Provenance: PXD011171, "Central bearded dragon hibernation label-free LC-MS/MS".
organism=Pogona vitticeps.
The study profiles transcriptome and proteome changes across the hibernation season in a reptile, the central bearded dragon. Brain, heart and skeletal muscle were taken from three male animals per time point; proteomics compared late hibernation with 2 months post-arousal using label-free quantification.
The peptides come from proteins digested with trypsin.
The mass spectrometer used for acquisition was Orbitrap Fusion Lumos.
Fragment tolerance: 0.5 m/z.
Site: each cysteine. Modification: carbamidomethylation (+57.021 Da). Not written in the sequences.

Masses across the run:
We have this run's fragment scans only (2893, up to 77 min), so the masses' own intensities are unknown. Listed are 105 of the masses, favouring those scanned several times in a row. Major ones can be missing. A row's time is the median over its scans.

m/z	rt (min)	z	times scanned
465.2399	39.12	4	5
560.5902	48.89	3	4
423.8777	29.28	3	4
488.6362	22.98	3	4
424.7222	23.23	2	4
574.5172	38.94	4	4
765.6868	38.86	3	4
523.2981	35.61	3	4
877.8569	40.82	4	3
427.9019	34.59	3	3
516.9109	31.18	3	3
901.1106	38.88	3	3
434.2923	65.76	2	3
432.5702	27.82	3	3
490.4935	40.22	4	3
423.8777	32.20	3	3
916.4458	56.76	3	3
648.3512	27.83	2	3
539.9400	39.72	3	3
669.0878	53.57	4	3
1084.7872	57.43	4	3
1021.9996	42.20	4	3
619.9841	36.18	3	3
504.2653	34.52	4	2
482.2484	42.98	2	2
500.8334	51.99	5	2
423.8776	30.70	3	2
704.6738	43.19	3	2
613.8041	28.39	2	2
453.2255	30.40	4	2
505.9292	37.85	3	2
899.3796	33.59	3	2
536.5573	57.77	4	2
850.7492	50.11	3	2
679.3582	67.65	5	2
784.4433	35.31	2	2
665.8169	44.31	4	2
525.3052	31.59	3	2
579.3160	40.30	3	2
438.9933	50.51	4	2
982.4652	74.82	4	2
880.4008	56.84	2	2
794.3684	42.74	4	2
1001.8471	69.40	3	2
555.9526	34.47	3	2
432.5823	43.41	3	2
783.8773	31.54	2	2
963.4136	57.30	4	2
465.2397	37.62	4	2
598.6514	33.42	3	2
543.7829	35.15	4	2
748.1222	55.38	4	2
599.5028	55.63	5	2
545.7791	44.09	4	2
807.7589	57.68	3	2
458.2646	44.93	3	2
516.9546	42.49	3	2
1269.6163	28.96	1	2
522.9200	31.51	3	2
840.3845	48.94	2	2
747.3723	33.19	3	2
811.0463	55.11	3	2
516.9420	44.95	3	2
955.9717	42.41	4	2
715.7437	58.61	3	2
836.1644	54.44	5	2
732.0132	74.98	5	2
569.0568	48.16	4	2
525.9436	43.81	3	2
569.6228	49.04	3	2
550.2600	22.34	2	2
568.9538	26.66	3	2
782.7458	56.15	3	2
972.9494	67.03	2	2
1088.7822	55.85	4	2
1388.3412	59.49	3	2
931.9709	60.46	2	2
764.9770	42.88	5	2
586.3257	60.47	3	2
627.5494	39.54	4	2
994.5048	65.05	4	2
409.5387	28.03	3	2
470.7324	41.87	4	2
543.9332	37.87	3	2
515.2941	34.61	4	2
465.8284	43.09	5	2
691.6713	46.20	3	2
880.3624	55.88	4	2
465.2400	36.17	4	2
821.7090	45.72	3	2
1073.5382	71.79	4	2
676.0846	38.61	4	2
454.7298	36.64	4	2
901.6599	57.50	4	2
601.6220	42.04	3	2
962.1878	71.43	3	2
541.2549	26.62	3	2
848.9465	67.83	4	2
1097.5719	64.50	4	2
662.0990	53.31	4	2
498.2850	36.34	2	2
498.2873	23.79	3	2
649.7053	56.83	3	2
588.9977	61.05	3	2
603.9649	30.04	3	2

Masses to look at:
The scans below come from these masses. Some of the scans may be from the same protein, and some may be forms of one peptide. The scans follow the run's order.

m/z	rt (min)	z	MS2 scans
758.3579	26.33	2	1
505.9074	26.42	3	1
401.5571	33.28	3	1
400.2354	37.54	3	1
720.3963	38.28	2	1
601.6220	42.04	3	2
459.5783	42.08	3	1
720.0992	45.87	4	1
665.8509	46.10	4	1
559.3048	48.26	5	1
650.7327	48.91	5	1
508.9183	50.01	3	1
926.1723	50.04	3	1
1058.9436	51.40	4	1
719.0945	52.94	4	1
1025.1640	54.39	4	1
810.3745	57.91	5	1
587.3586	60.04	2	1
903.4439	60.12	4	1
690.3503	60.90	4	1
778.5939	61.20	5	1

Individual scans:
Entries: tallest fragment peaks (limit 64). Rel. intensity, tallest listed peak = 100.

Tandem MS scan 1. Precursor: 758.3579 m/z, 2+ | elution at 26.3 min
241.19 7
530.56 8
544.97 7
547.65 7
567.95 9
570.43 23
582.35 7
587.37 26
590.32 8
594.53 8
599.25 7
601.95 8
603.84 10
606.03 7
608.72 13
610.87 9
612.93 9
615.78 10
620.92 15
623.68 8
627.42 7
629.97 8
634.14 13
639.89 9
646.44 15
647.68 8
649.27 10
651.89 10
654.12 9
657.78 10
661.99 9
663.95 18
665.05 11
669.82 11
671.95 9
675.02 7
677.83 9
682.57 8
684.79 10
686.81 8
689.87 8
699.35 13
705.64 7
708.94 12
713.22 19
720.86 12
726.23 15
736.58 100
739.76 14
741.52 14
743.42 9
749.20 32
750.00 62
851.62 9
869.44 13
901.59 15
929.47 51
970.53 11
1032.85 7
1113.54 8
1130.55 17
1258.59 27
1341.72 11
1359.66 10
Candidate: TRQCTNPAPSNGGR
Confidence in the match: 99%
Matched peaks: 587.37 [y6], 869.44 [y9], 970.53 [y10], 1130.55 [y11], 1258.59 [y12], 629.97 [y12²⁺], 929.47 [b8], 1341.72 [b13], 241.19 [b2-NH3], 743.42 [b6-H2O], 749.20 [parent-H2O²⁺]

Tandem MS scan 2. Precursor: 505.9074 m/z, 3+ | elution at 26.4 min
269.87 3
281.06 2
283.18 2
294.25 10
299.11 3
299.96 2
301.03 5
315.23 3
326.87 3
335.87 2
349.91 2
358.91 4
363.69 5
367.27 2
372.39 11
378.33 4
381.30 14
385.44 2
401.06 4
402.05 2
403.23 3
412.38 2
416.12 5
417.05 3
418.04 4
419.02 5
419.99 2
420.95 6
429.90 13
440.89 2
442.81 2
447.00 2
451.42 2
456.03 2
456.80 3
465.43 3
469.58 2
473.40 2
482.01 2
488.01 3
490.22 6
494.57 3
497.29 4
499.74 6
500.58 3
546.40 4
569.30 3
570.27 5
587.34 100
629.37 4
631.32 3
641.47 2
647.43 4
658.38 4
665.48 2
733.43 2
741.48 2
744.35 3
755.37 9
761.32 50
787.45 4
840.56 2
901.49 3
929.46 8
Candidate: TRQCTNPAPSNGGR
Confidence in the match: 99%
Matched peaks: 403.23 [y4], 490.22 [y5], 587.34 [y6], 294.25 [y6²⁺], 658.38 [y7], 755.37 [y8], 546.40 [b4], 647.43 [b5], 761.32 [b6], 381.30 [b6²⁺], 429.90 [b7²⁺], 929.46 [b8], 372.39 [b6-H2O²⁺]

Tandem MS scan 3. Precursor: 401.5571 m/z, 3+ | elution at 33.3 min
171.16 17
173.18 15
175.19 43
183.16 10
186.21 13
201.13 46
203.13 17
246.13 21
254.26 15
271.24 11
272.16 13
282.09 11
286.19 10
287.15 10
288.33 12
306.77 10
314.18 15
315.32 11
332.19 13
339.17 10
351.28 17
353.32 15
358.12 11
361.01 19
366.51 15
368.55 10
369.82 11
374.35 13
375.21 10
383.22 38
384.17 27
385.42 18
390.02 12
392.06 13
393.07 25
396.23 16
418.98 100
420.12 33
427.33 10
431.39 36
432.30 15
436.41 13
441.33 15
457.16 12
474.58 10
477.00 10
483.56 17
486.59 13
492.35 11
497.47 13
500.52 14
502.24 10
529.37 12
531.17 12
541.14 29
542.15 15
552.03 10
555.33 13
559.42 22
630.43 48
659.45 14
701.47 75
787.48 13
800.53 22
Candidate: AMEAVAAQGKVK
Confidence in the match: 99%
Matched peaks: 246.13 [y2], 374.35 [y3], 431.39 [y4], 559.42 [y5], 630.43 [y6], 701.47 [y7], 351.28 [y7²⁺], 800.53 [y8], 436.41 [y9²⁺], 203.13 [b2], 332.19 [b3], 502.24 [b5], 555.33 [b6-H2O], 175.19 [a2]

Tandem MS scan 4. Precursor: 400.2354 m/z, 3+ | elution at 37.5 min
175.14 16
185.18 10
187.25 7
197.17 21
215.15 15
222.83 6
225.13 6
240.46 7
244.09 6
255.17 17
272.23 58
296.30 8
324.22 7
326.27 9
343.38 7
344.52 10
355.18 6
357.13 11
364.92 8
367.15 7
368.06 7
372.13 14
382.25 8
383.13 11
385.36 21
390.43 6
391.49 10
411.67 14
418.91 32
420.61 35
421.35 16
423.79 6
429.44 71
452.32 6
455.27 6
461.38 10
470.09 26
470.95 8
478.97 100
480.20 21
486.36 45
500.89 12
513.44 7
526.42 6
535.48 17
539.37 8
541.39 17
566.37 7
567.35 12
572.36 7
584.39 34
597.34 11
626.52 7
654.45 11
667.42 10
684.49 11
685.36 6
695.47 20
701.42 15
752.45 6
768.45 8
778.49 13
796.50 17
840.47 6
Candidate: ELVRSQTLPR
Confidence in the match: 99%
Matched peaks: 175.14 [y1], 272.23 [y2], 385.36 [y3], 486.36 [y4], 701.42 [y6], 429.44 [y7²⁺], 478.97 [y8²⁺], 535.48 [y9²⁺], 255.17 [y2-NH3], 597.34 [y5-NH3], 840.47 [y7-NH3], 225.13 [b2-H2O], 324.22 [b3-H2O], 567.35 [b5-H2O], 695.47 [b6-H2O], 796.50 [b7-H2O], 215.15 [a2]

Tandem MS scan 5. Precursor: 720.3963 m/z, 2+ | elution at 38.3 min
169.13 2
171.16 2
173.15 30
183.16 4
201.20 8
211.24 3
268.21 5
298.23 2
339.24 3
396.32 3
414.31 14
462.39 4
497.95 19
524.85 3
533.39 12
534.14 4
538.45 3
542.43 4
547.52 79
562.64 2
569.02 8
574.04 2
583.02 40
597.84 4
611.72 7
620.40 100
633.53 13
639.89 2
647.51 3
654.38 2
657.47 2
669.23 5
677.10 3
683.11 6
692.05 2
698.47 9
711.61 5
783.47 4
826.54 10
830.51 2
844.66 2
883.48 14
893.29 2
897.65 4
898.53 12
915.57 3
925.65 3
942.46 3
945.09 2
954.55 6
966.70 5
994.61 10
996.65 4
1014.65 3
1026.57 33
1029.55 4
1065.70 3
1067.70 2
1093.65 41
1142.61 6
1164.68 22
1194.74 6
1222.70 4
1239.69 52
Candidate: none found

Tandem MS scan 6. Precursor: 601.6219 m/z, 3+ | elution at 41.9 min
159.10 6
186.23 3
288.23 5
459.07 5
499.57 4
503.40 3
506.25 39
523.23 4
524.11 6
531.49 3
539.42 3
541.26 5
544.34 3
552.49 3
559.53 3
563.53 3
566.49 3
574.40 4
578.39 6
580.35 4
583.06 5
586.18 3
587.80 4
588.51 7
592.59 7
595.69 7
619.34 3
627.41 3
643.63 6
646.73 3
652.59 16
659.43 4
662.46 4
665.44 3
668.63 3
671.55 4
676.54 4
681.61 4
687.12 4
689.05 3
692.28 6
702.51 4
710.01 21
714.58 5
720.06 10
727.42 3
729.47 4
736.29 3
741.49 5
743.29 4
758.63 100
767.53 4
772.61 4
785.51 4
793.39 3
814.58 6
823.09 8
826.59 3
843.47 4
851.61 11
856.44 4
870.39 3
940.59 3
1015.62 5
Candidate: TGEPDEEEGTLRNSIR
Confidence in the match: 99%
Matched peaks: 652.59 [y11²⁺], 710.01 [y12²⁺], 506.25 [y13³⁺], 823.09 [y14²⁺], 851.61 [y15²⁺], 159.10 [b2], 627.41 [y5-H2O]

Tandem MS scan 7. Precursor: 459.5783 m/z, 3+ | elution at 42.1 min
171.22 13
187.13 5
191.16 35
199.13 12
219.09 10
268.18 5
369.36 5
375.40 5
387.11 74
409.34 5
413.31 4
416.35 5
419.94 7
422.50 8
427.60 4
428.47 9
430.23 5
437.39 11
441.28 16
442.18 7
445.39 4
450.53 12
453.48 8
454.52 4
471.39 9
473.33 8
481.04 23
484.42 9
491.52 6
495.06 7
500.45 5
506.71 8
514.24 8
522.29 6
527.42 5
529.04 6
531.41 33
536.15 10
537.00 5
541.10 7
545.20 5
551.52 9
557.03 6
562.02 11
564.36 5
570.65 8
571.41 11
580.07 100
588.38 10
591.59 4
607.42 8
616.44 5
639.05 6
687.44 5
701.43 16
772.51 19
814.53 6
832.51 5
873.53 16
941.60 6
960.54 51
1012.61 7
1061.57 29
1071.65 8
Candidate: SMPTSTALDRVAK
Confidence in the match: 99%
Matched peaks: 473.33 [y4], 588.38 [y5], 701.43 [y6], 772.51 [y7], 873.53 [y8], 437.39 [y8²⁺], 960.54 [y9], 481.04 [y9²⁺], 1061.57 [y10], 531.41 [y10²⁺], 580.07 [y11²⁺], 219.09 [b2], 428.47 [y8-H2O²⁺], 191.16 [a2], 387.11 [y7²⁺ or y11³⁺]

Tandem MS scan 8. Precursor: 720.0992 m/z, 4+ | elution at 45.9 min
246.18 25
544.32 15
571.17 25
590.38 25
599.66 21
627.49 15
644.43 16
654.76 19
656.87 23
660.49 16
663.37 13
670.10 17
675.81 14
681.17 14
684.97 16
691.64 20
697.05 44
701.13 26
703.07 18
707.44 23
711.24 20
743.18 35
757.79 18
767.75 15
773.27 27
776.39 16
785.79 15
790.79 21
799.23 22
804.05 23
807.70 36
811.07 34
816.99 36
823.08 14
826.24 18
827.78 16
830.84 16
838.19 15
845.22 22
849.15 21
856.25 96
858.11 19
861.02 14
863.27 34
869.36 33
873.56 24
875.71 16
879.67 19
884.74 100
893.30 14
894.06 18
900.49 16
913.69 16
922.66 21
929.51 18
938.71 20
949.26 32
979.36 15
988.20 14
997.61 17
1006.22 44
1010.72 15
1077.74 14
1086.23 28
Candidate: CIGVNYCNEGPEGNDIRKTNVAQIR
Confidence in the match: 90%
Matched peaks: 929.51 [y8], 743.18 [y13²⁺], 807.70 [y14²⁺], 856.25 [y15²⁺], 884.74 [y16²⁺], 949.26 [y17²⁺], 1006.22 [y18²⁺], 1086.23 [y19²⁺], 816.99 [y21³⁺], 544.32 [b5], 707.44 [b6], 697.05 [b12²⁺], 246.18 [a2]

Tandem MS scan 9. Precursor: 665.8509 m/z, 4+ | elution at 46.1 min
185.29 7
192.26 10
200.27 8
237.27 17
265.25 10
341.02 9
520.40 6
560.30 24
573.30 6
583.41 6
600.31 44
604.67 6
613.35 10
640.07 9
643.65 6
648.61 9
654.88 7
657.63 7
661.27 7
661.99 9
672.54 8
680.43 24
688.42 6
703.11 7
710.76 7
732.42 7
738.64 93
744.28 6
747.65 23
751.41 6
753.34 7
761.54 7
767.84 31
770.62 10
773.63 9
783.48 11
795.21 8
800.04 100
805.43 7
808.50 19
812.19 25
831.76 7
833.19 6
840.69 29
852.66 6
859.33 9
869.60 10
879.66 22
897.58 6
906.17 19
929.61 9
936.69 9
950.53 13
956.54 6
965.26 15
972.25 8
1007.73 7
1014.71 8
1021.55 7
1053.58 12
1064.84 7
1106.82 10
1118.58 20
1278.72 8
Candidate: YTPSPTAAGPKFVPKPAAAGAPSSFSR
Confidence in the match: 99%
Matched peaks: 583.41 [y5], 680.43 [y6], 341.02 [y6²⁺], 751.41 [y7], 808.50 [y8], 879.66 [y9], 950.53 [y10], 1021.55 [y11], 1118.58 [y12], 672.54 [y14²⁺], 936.69 [y19²⁺], 972.25 [y20²⁺], 648.61 [y20³⁺], 1007.73 [y21²⁺], 1106.82 [y23²⁺], 265.25 [b2], 1053.58 [b11-H2O], 237.27 [a2]

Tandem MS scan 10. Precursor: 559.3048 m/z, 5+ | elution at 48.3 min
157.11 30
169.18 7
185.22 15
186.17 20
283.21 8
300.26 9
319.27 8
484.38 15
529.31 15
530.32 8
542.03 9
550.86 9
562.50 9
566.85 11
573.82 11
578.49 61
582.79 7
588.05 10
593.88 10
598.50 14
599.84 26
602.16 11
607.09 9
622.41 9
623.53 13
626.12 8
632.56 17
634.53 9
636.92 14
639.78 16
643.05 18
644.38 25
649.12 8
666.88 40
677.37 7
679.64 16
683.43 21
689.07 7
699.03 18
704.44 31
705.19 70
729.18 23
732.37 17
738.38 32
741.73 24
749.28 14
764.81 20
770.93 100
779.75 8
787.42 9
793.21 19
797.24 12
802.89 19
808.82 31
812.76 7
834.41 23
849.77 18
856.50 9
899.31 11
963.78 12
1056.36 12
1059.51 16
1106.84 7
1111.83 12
Candidate: ALGQNPTNAEVLKVLGKPKPEEM(ox)NAK
Confidence in the match: 99%
Matched peaks: 834.41 [y7], 1059.51 [y9], 679.64 [y12²⁺], 793.21 [y14²⁺], 529.31 [y14³⁺], 849.77 [y15²⁺], 566.85 [y15³⁺], 899.31 [y16²⁺], 599.84 [y16³⁺], 963.78 [y17²⁺], 1056.36 [y19²⁺], 704.44 [y19³⁺], 1106.84 [y20²⁺], 738.38 [y20³⁺], 808.82 [y22³⁺], 185.22 [b2], 484.38 [b5], 157.11 [a2], 729.18 [y13²⁺ or b21³⁺]

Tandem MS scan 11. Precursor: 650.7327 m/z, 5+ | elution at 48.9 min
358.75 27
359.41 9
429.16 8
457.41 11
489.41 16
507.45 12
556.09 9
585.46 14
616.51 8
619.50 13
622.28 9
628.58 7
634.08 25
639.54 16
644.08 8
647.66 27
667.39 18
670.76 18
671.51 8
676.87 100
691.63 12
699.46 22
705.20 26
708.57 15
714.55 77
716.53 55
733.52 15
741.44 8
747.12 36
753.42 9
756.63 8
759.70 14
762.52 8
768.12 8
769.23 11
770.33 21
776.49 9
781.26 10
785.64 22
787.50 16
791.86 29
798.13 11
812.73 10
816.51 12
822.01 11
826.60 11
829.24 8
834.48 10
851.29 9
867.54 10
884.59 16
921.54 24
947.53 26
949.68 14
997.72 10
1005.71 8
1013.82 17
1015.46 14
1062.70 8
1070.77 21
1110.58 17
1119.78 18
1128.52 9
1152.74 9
Candidate: no peptide assigned

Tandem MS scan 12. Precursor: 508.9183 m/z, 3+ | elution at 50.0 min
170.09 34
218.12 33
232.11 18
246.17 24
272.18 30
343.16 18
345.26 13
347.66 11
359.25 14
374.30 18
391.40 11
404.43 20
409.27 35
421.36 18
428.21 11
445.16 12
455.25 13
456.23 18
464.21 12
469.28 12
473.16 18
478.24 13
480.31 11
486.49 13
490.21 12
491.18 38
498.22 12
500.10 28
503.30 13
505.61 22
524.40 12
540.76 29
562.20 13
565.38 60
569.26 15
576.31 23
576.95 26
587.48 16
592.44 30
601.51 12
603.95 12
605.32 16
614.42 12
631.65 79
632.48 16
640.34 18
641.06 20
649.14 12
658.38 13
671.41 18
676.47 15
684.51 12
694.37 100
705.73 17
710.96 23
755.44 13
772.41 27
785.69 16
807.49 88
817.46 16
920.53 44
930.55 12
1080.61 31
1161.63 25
Candidate: NMQACILEGVHPR
Confidence in the match: 99%
Matched peaks: 272.18 [y2], 409.27 [y3], 565.38 [y5], 694.37 [y6], 347.66 [y6²⁺], 807.49 [y7], 404.43 [y7²⁺], 920.53 [y8], 1080.61 [y9], 540.76 [y9²⁺], 576.31 [y10²⁺], 640.34 [y11²⁺], 246.17 [b2], 374.30 [b3], 445.16 [b4], 605.32 [b5], 428.21 [b4-NH3], 218.12 [a2], 503.30 [parent-H2O³⁺]

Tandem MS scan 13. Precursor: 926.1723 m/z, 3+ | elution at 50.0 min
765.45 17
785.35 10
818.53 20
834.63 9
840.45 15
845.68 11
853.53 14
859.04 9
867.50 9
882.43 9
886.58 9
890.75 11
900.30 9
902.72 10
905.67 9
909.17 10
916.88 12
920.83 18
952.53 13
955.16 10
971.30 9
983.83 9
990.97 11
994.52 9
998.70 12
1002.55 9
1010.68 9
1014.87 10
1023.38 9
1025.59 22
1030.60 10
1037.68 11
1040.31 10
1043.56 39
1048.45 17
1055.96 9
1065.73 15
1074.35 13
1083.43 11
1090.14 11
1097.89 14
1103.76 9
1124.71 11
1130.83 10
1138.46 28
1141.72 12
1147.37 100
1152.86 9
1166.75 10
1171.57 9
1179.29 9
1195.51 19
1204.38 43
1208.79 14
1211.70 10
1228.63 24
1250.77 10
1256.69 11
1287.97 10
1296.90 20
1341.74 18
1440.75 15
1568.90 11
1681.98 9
Against scan 10, this peptide measures about 15.99 Da lighter. Moved by the same mass, divided by the ion's charge: that scan's y7 to 818.53, y9 to 1043.56, y19²⁺ to 1048.45.
Candidate: ALGQNPTNAEVLKVLGKPKPEEMNAK
Confidence in the match: 99%
Matched peaks: 818.53 [y7], 1043.56 [y9], 1171.57 [y10], 1228.63 [y11], 1341.74 [y12], 1440.75 [y13], 1568.90 [y14], 1681.98 [y15], 1048.45 [y19²⁺], 1147.37 [y21²⁺], 1204.38 [y22²⁺], 1296.90 [y24²⁺], 867.50 [b9 or b17²⁺]

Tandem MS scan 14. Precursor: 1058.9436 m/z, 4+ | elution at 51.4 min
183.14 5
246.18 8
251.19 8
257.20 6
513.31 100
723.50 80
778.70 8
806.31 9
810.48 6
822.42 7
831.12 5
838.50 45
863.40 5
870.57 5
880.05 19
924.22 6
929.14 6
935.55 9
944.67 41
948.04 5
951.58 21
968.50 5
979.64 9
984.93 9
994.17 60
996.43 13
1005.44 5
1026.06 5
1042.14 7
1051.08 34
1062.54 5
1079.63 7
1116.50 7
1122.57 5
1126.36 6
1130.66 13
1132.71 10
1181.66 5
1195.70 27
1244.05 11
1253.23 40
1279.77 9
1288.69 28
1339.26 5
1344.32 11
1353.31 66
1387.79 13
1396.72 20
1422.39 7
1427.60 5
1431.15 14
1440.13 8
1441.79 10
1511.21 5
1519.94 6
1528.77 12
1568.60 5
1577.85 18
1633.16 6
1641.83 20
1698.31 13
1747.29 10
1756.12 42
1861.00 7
Candidate: HLVCNGEADCRDESDEVNCEDAESSCDQLDPIPGIAR
Confidence in the match: 99%
Matched peaks: 246.18 [y2], 513.31 [y5], 257.20 [y5²⁺], 723.50 [y7], 838.50 [y8], 951.58 [y9], 1079.63 [y10], 1441.79 [y13], 1528.77 [y14], 1339.26 [y24²⁺], 251.19 [b2], 810.48 [b7], 996.43 [b9], 1427.60 [b12], 822.42 [b14²⁺], 880.05 [b15²⁺], 944.67 [b16²⁺], 994.17 [b17²⁺], 1051.08 [b18²⁺], 1130.66 [b19²⁺], 1195.70 [b20²⁺], 1253.23 [b21²⁺], 1288.69 [b22²⁺], 1353.31 [b23²⁺], 1396.72 [b24²⁺], 1440.13 [b25²⁺], 1519.94 [b26²⁺], 1577.85 [b27²⁺], 1641.83 [b28²⁺], 1698.31 [b29²⁺], 1132.71 [b29³⁺], 1756.12 [b30²⁺], 1861.00 [b32²⁺], 1062.54 [y10-NH3], 863.40 [b8-H2O], 935.55 [b16-H2O²⁺], 984.93 [b17-H2O²⁺], 1042.14 [b18-H2O²⁺], 1244.05 [b21-H2O²⁺], 1279.77 [b22-H2O²⁺], 1344.32 [b23-H2O²⁺], 1387.79 [b24-H2O²⁺], 1431.15 [b25-H2O²⁺], 1511.21 [b26-H2O²⁺], 1568.60 [b27-H2O²⁺], 968.50 [a9]

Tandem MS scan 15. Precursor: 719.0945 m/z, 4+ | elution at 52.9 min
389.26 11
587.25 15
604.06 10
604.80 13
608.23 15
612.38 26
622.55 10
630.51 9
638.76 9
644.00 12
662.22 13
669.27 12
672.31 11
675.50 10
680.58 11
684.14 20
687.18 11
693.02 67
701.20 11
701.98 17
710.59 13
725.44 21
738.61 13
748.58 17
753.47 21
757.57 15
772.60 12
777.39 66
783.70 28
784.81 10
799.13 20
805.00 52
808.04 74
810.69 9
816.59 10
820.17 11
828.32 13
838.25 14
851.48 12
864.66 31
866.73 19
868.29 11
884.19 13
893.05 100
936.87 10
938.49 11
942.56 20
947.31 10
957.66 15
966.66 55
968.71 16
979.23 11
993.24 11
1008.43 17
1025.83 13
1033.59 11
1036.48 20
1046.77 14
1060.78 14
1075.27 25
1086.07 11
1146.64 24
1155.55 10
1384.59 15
Candidate: LAKGEIIGCFGLTEPNHGSDPGSMETR
Confidence in the match: 99%
Matched peaks: 777.39 [y7], 389.26 [y7²⁺], 1036.48 [y10], 587.25 [y11²⁺], 1384.59 [y13], 693.02 [y13²⁺], 757.57 [y14²⁺], 808.04 [y15²⁺], 864.66 [y16²⁺], 893.05 [y17²⁺], 966.66 [y18²⁺], 1046.77 [y19²⁺], 1075.27 [y20²⁺], 612.38 [b6], 725.44 [b7], 942.56 [b9], 1146.64 [b11], 630.51 [b12²⁺], 1155.55 [y11-H2O]

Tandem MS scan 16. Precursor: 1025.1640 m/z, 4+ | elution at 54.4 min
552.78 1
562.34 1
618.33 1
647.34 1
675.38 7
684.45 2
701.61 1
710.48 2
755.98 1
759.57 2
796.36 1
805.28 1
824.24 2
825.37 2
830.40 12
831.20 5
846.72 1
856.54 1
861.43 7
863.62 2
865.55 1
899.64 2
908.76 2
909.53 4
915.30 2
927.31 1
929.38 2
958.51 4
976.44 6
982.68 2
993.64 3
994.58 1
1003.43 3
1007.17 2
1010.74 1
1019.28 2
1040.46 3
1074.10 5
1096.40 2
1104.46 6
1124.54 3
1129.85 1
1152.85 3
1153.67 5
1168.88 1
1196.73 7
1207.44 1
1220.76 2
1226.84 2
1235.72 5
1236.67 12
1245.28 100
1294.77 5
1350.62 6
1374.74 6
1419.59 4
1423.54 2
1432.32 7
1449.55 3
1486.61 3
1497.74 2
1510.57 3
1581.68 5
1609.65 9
Candidate: RCTGSLWDQMDCVPSGTCAVSQDCGNDFRCEESGR
Confidence in the match: 99%
Matched peaks: 1040.46 [y8], 1486.61 [y12], 1124.54 [y19²⁺], 1152.85 [y20²⁺], 1196.73 [y21²⁺], 1245.28 [y22²⁺], 830.40 [y22³⁺], 1294.77 [y23²⁺], 1374.74 [y24²⁺], 1432.32 [y25²⁺], 675.38 [b6], 861.43 [b7], 1104.46 [b9], 1350.62 [b11], 1510.57 [b12], 1609.65 [b13], 1236.67 [y22-NH3²⁺], 1581.68 [a13]

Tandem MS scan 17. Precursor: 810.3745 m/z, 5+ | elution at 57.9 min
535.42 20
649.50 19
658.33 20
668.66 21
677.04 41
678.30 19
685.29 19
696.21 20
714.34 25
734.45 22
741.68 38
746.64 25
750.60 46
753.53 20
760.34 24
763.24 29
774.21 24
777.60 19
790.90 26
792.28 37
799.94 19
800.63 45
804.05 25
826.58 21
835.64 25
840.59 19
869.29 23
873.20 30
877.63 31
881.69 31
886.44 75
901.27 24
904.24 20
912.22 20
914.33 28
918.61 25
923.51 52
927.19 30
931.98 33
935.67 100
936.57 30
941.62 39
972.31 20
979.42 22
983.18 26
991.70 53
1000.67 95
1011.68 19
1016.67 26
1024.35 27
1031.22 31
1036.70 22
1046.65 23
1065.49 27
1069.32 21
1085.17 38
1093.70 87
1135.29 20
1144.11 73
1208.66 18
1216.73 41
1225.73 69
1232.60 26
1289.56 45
Candidate: QKKDDVVQPGEQFVYTWEVTEDHGPAEGDNNCVTR
Confidence in the match: 99%
Matched peaks: 535.42 [y4], 649.50 [y5], 1232.60 [y11], 1289.56 [y12], 886.44 [y16²⁺], 1000.67 [y18²⁺], 1093.70 [y19²⁺], 1144.11 [y20²⁺], 1225.73 [y21²⁺], 1036.70 [y27³⁺], 714.34 [b6], 941.62 [b8], 677.04 [b12²⁺], 750.60 [b13²⁺], 799.94 [b14²⁺], 881.69 [b15²⁺], 931.98 [b16²⁺], 763.24 [y6 or y20³⁺], 935.67 [y8 or y17²⁺]

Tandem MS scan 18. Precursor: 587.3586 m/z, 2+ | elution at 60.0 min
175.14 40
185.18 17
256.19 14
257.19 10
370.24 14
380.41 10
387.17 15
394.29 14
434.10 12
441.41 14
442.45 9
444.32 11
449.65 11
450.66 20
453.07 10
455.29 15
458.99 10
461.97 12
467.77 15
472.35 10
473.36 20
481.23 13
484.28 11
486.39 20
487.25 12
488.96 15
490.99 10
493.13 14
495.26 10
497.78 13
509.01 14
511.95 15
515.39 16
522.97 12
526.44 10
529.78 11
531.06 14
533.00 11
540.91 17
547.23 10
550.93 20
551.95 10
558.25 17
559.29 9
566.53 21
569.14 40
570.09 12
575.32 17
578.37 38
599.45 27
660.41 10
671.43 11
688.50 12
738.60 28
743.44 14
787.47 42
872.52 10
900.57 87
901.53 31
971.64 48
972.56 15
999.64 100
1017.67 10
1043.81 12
Candidate: (ac)-AAAYRLVLVR
Confidence in the match: 99%
Matched peaks: 175.14 [y1], 387.17 [y3], 486.39 [y4], 599.45 [y5], 531.06 [y9²⁺], 185.18 [b2], 256.19 [b3], 575.32 [b5], 688.50 [b6], 787.47 [b7], 900.57 [b8], 999.64 [b9], 370.24 [y3-NH3], 558.25 [b5-NH3], 660.41 [a6], 971.64 [a9 or y8-H2O], 578.37 [parent-H2O²⁺], 901.53 [b8 M+1]

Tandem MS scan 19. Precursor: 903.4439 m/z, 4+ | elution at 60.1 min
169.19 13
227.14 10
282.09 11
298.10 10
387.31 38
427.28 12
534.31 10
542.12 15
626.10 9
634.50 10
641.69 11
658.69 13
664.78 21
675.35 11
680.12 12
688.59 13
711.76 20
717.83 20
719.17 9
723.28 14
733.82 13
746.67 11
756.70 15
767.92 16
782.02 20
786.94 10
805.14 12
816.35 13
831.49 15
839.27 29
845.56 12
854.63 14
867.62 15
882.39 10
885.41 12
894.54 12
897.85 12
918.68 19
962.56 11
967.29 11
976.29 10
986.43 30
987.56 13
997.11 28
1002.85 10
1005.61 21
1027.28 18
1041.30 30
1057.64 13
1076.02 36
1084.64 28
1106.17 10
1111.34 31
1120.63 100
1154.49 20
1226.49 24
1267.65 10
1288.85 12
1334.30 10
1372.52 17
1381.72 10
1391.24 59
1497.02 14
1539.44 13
Candidate: TDKLVKEFDVIHAPNQSSASAPDVDDPEAFPALS
Confidence in the match: 90%
Matched peaks: 387.31 [y4], 534.31 [y5], 831.49 [y8], 1372.52 [y13], 1288.85 [b11], 1497.02 [b13], 854.63 [b15²⁺], 918.68 [b16²⁺], 1005.61 [b18²⁺], 1041.30 [b19²⁺], 1084.64 [b20²⁺], 1226.49 [b23²⁺], 1539.44 [b29²⁺], 1111.34 [b21-H2O²⁺], 1381.72 [b26-H2O²⁺]

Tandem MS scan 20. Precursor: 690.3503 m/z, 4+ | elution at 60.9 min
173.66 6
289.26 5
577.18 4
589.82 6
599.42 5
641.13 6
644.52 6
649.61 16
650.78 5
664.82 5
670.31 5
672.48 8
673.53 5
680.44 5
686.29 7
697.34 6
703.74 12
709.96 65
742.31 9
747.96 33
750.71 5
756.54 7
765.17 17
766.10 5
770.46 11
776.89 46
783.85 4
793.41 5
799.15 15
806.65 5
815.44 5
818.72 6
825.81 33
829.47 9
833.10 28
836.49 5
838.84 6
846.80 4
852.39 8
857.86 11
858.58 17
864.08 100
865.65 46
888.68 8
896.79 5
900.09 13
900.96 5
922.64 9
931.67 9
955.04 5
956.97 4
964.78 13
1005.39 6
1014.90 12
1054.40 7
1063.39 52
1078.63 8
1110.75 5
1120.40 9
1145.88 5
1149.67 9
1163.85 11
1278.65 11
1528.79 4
Candidate: AVDFSNPTQAAKHIEAFVEDKSTPR
Confidence in the match: 99%
Matched peaks: 931.67 [y8], 1078.63 [y9], 1149.67 [y10], 1278.65 [y11], 1528.79 [y13], 765.17 [y13²⁺], 900.09 [y16²⁺], 1014.90 [y18²⁺], 1063.39 [y19²⁺], 1120.40 [y20²⁺], 1163.85 [y21²⁺], 896.79 [y24³⁺]

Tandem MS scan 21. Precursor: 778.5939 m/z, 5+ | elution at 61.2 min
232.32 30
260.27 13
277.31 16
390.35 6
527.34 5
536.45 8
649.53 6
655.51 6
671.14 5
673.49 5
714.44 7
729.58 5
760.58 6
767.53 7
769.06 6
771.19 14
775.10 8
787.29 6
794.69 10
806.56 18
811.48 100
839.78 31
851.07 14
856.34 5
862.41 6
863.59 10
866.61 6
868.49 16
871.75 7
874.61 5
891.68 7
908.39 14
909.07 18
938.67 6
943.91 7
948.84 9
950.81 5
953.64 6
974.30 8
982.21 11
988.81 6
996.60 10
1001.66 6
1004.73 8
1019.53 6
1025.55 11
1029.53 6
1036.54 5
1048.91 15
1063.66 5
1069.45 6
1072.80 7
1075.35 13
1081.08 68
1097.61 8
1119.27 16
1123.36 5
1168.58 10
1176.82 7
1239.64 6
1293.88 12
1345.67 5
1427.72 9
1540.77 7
Candidate: CVFELPAENDKPHDVEINKIISTAATKTESSVMSK
Confidence in the match: 99%
Matched peaks: 767.53 [y7], 868.49 [y8], 996.60 [y9], 1097.61 [y10], 1168.58 [y11], 1239.64 [y12], 671.14 [y13²⁺], 1427.72 [y14], 714.44 [y14²⁺], 1540.77 [y15], 771.19 [y15²⁺], 891.68 [y17²⁺], 948.84 [y18²⁺], 1176.82 [y22²⁺], 1293.88 [y24²⁺], 982.21 [y27³⁺], 1048.91 [y29³⁺], 1081.08 [y30³⁺], 260.27 [b2], 536.45 [b4], 649.53 [b5], 232.32 [a2], 775.10 [parent-H2O⁵⁺]

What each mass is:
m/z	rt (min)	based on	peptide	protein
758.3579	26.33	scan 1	TRQCTNPAPSNGGR	C8A
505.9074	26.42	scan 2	TRQCTNPAPSNGGR	C8A
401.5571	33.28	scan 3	AMEAVAAQGKVK	PGAM2
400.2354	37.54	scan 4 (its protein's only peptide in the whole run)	ELVRSQTLPR	SMTNL2 (rests on one peptide)
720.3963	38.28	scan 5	not assigned	-
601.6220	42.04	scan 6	TGEPDEEEGTLRNSIR	FXYD domain-containing ion transport regulator (A0A6J0VC83)
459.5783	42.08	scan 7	SMPTSTALDRVAK	PGM5
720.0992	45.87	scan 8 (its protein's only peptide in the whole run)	CIGVNYCNEGPEGNDIRKTNVAQIR	AMPD3 (rests on one peptide)
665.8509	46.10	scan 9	YTPSPTAAGPKFVPKPAAAGAPSSFSR	ZYX
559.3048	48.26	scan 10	ALGQNPTNAEVLKVLGKPKPEEM(ox)NAK	MYL4
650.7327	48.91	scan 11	not assigned	-
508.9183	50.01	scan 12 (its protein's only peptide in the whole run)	NMQACILEGVHPR	HSPB3 (rests on one peptide)
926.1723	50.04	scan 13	ALGQNPTNAEVLKVLGKPKPEEMNAK	MYL4
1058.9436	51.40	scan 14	HLVCNGEADCRDESDEVNCEDAESSCDQLDPIPGIAR	C8A
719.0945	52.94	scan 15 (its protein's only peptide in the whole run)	LAKGEIIGCFGLTEPNHGSDPGSMETR	GCDH (rests on one peptide)
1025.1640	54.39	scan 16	RCTGSLWDQMDCVPSGTCAVSQDCGNDFRCEESGR	C8A
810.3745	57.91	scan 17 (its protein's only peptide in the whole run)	QKKDDVVQPGEQFVYTWEVTEDHGPAEGDNNCVTR	ferroxidase (A0ABM5G3C7) (rests on one peptide)
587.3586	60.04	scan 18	(ac)-AAAYRLVLVR	a variant or close relative of PGAM2
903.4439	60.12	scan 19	TDKLVKEFDVIHAPNQSSASAPDVDDPEAFPALS	SERBP1
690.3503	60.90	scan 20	AVDFSNPTQAAKHIEAFVEDKSTPR	AGT
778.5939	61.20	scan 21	CVFELPAENDKPHDVEINKIISTAATKTESSVMSK	VAPB

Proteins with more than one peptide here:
- Scans 1, 2, 14 and 16: 3 peptides of Complement component C8 alpha chain (C8A, A0A6J0TES6). These scans cover residues 88-122, 127-163 and 573-586 of its 598 residues.
- Scans 3 and 18: 2 peptides of Phosphoglycerate mutase (PGAM2, A0A6J0UGJ9) or of its close relatives.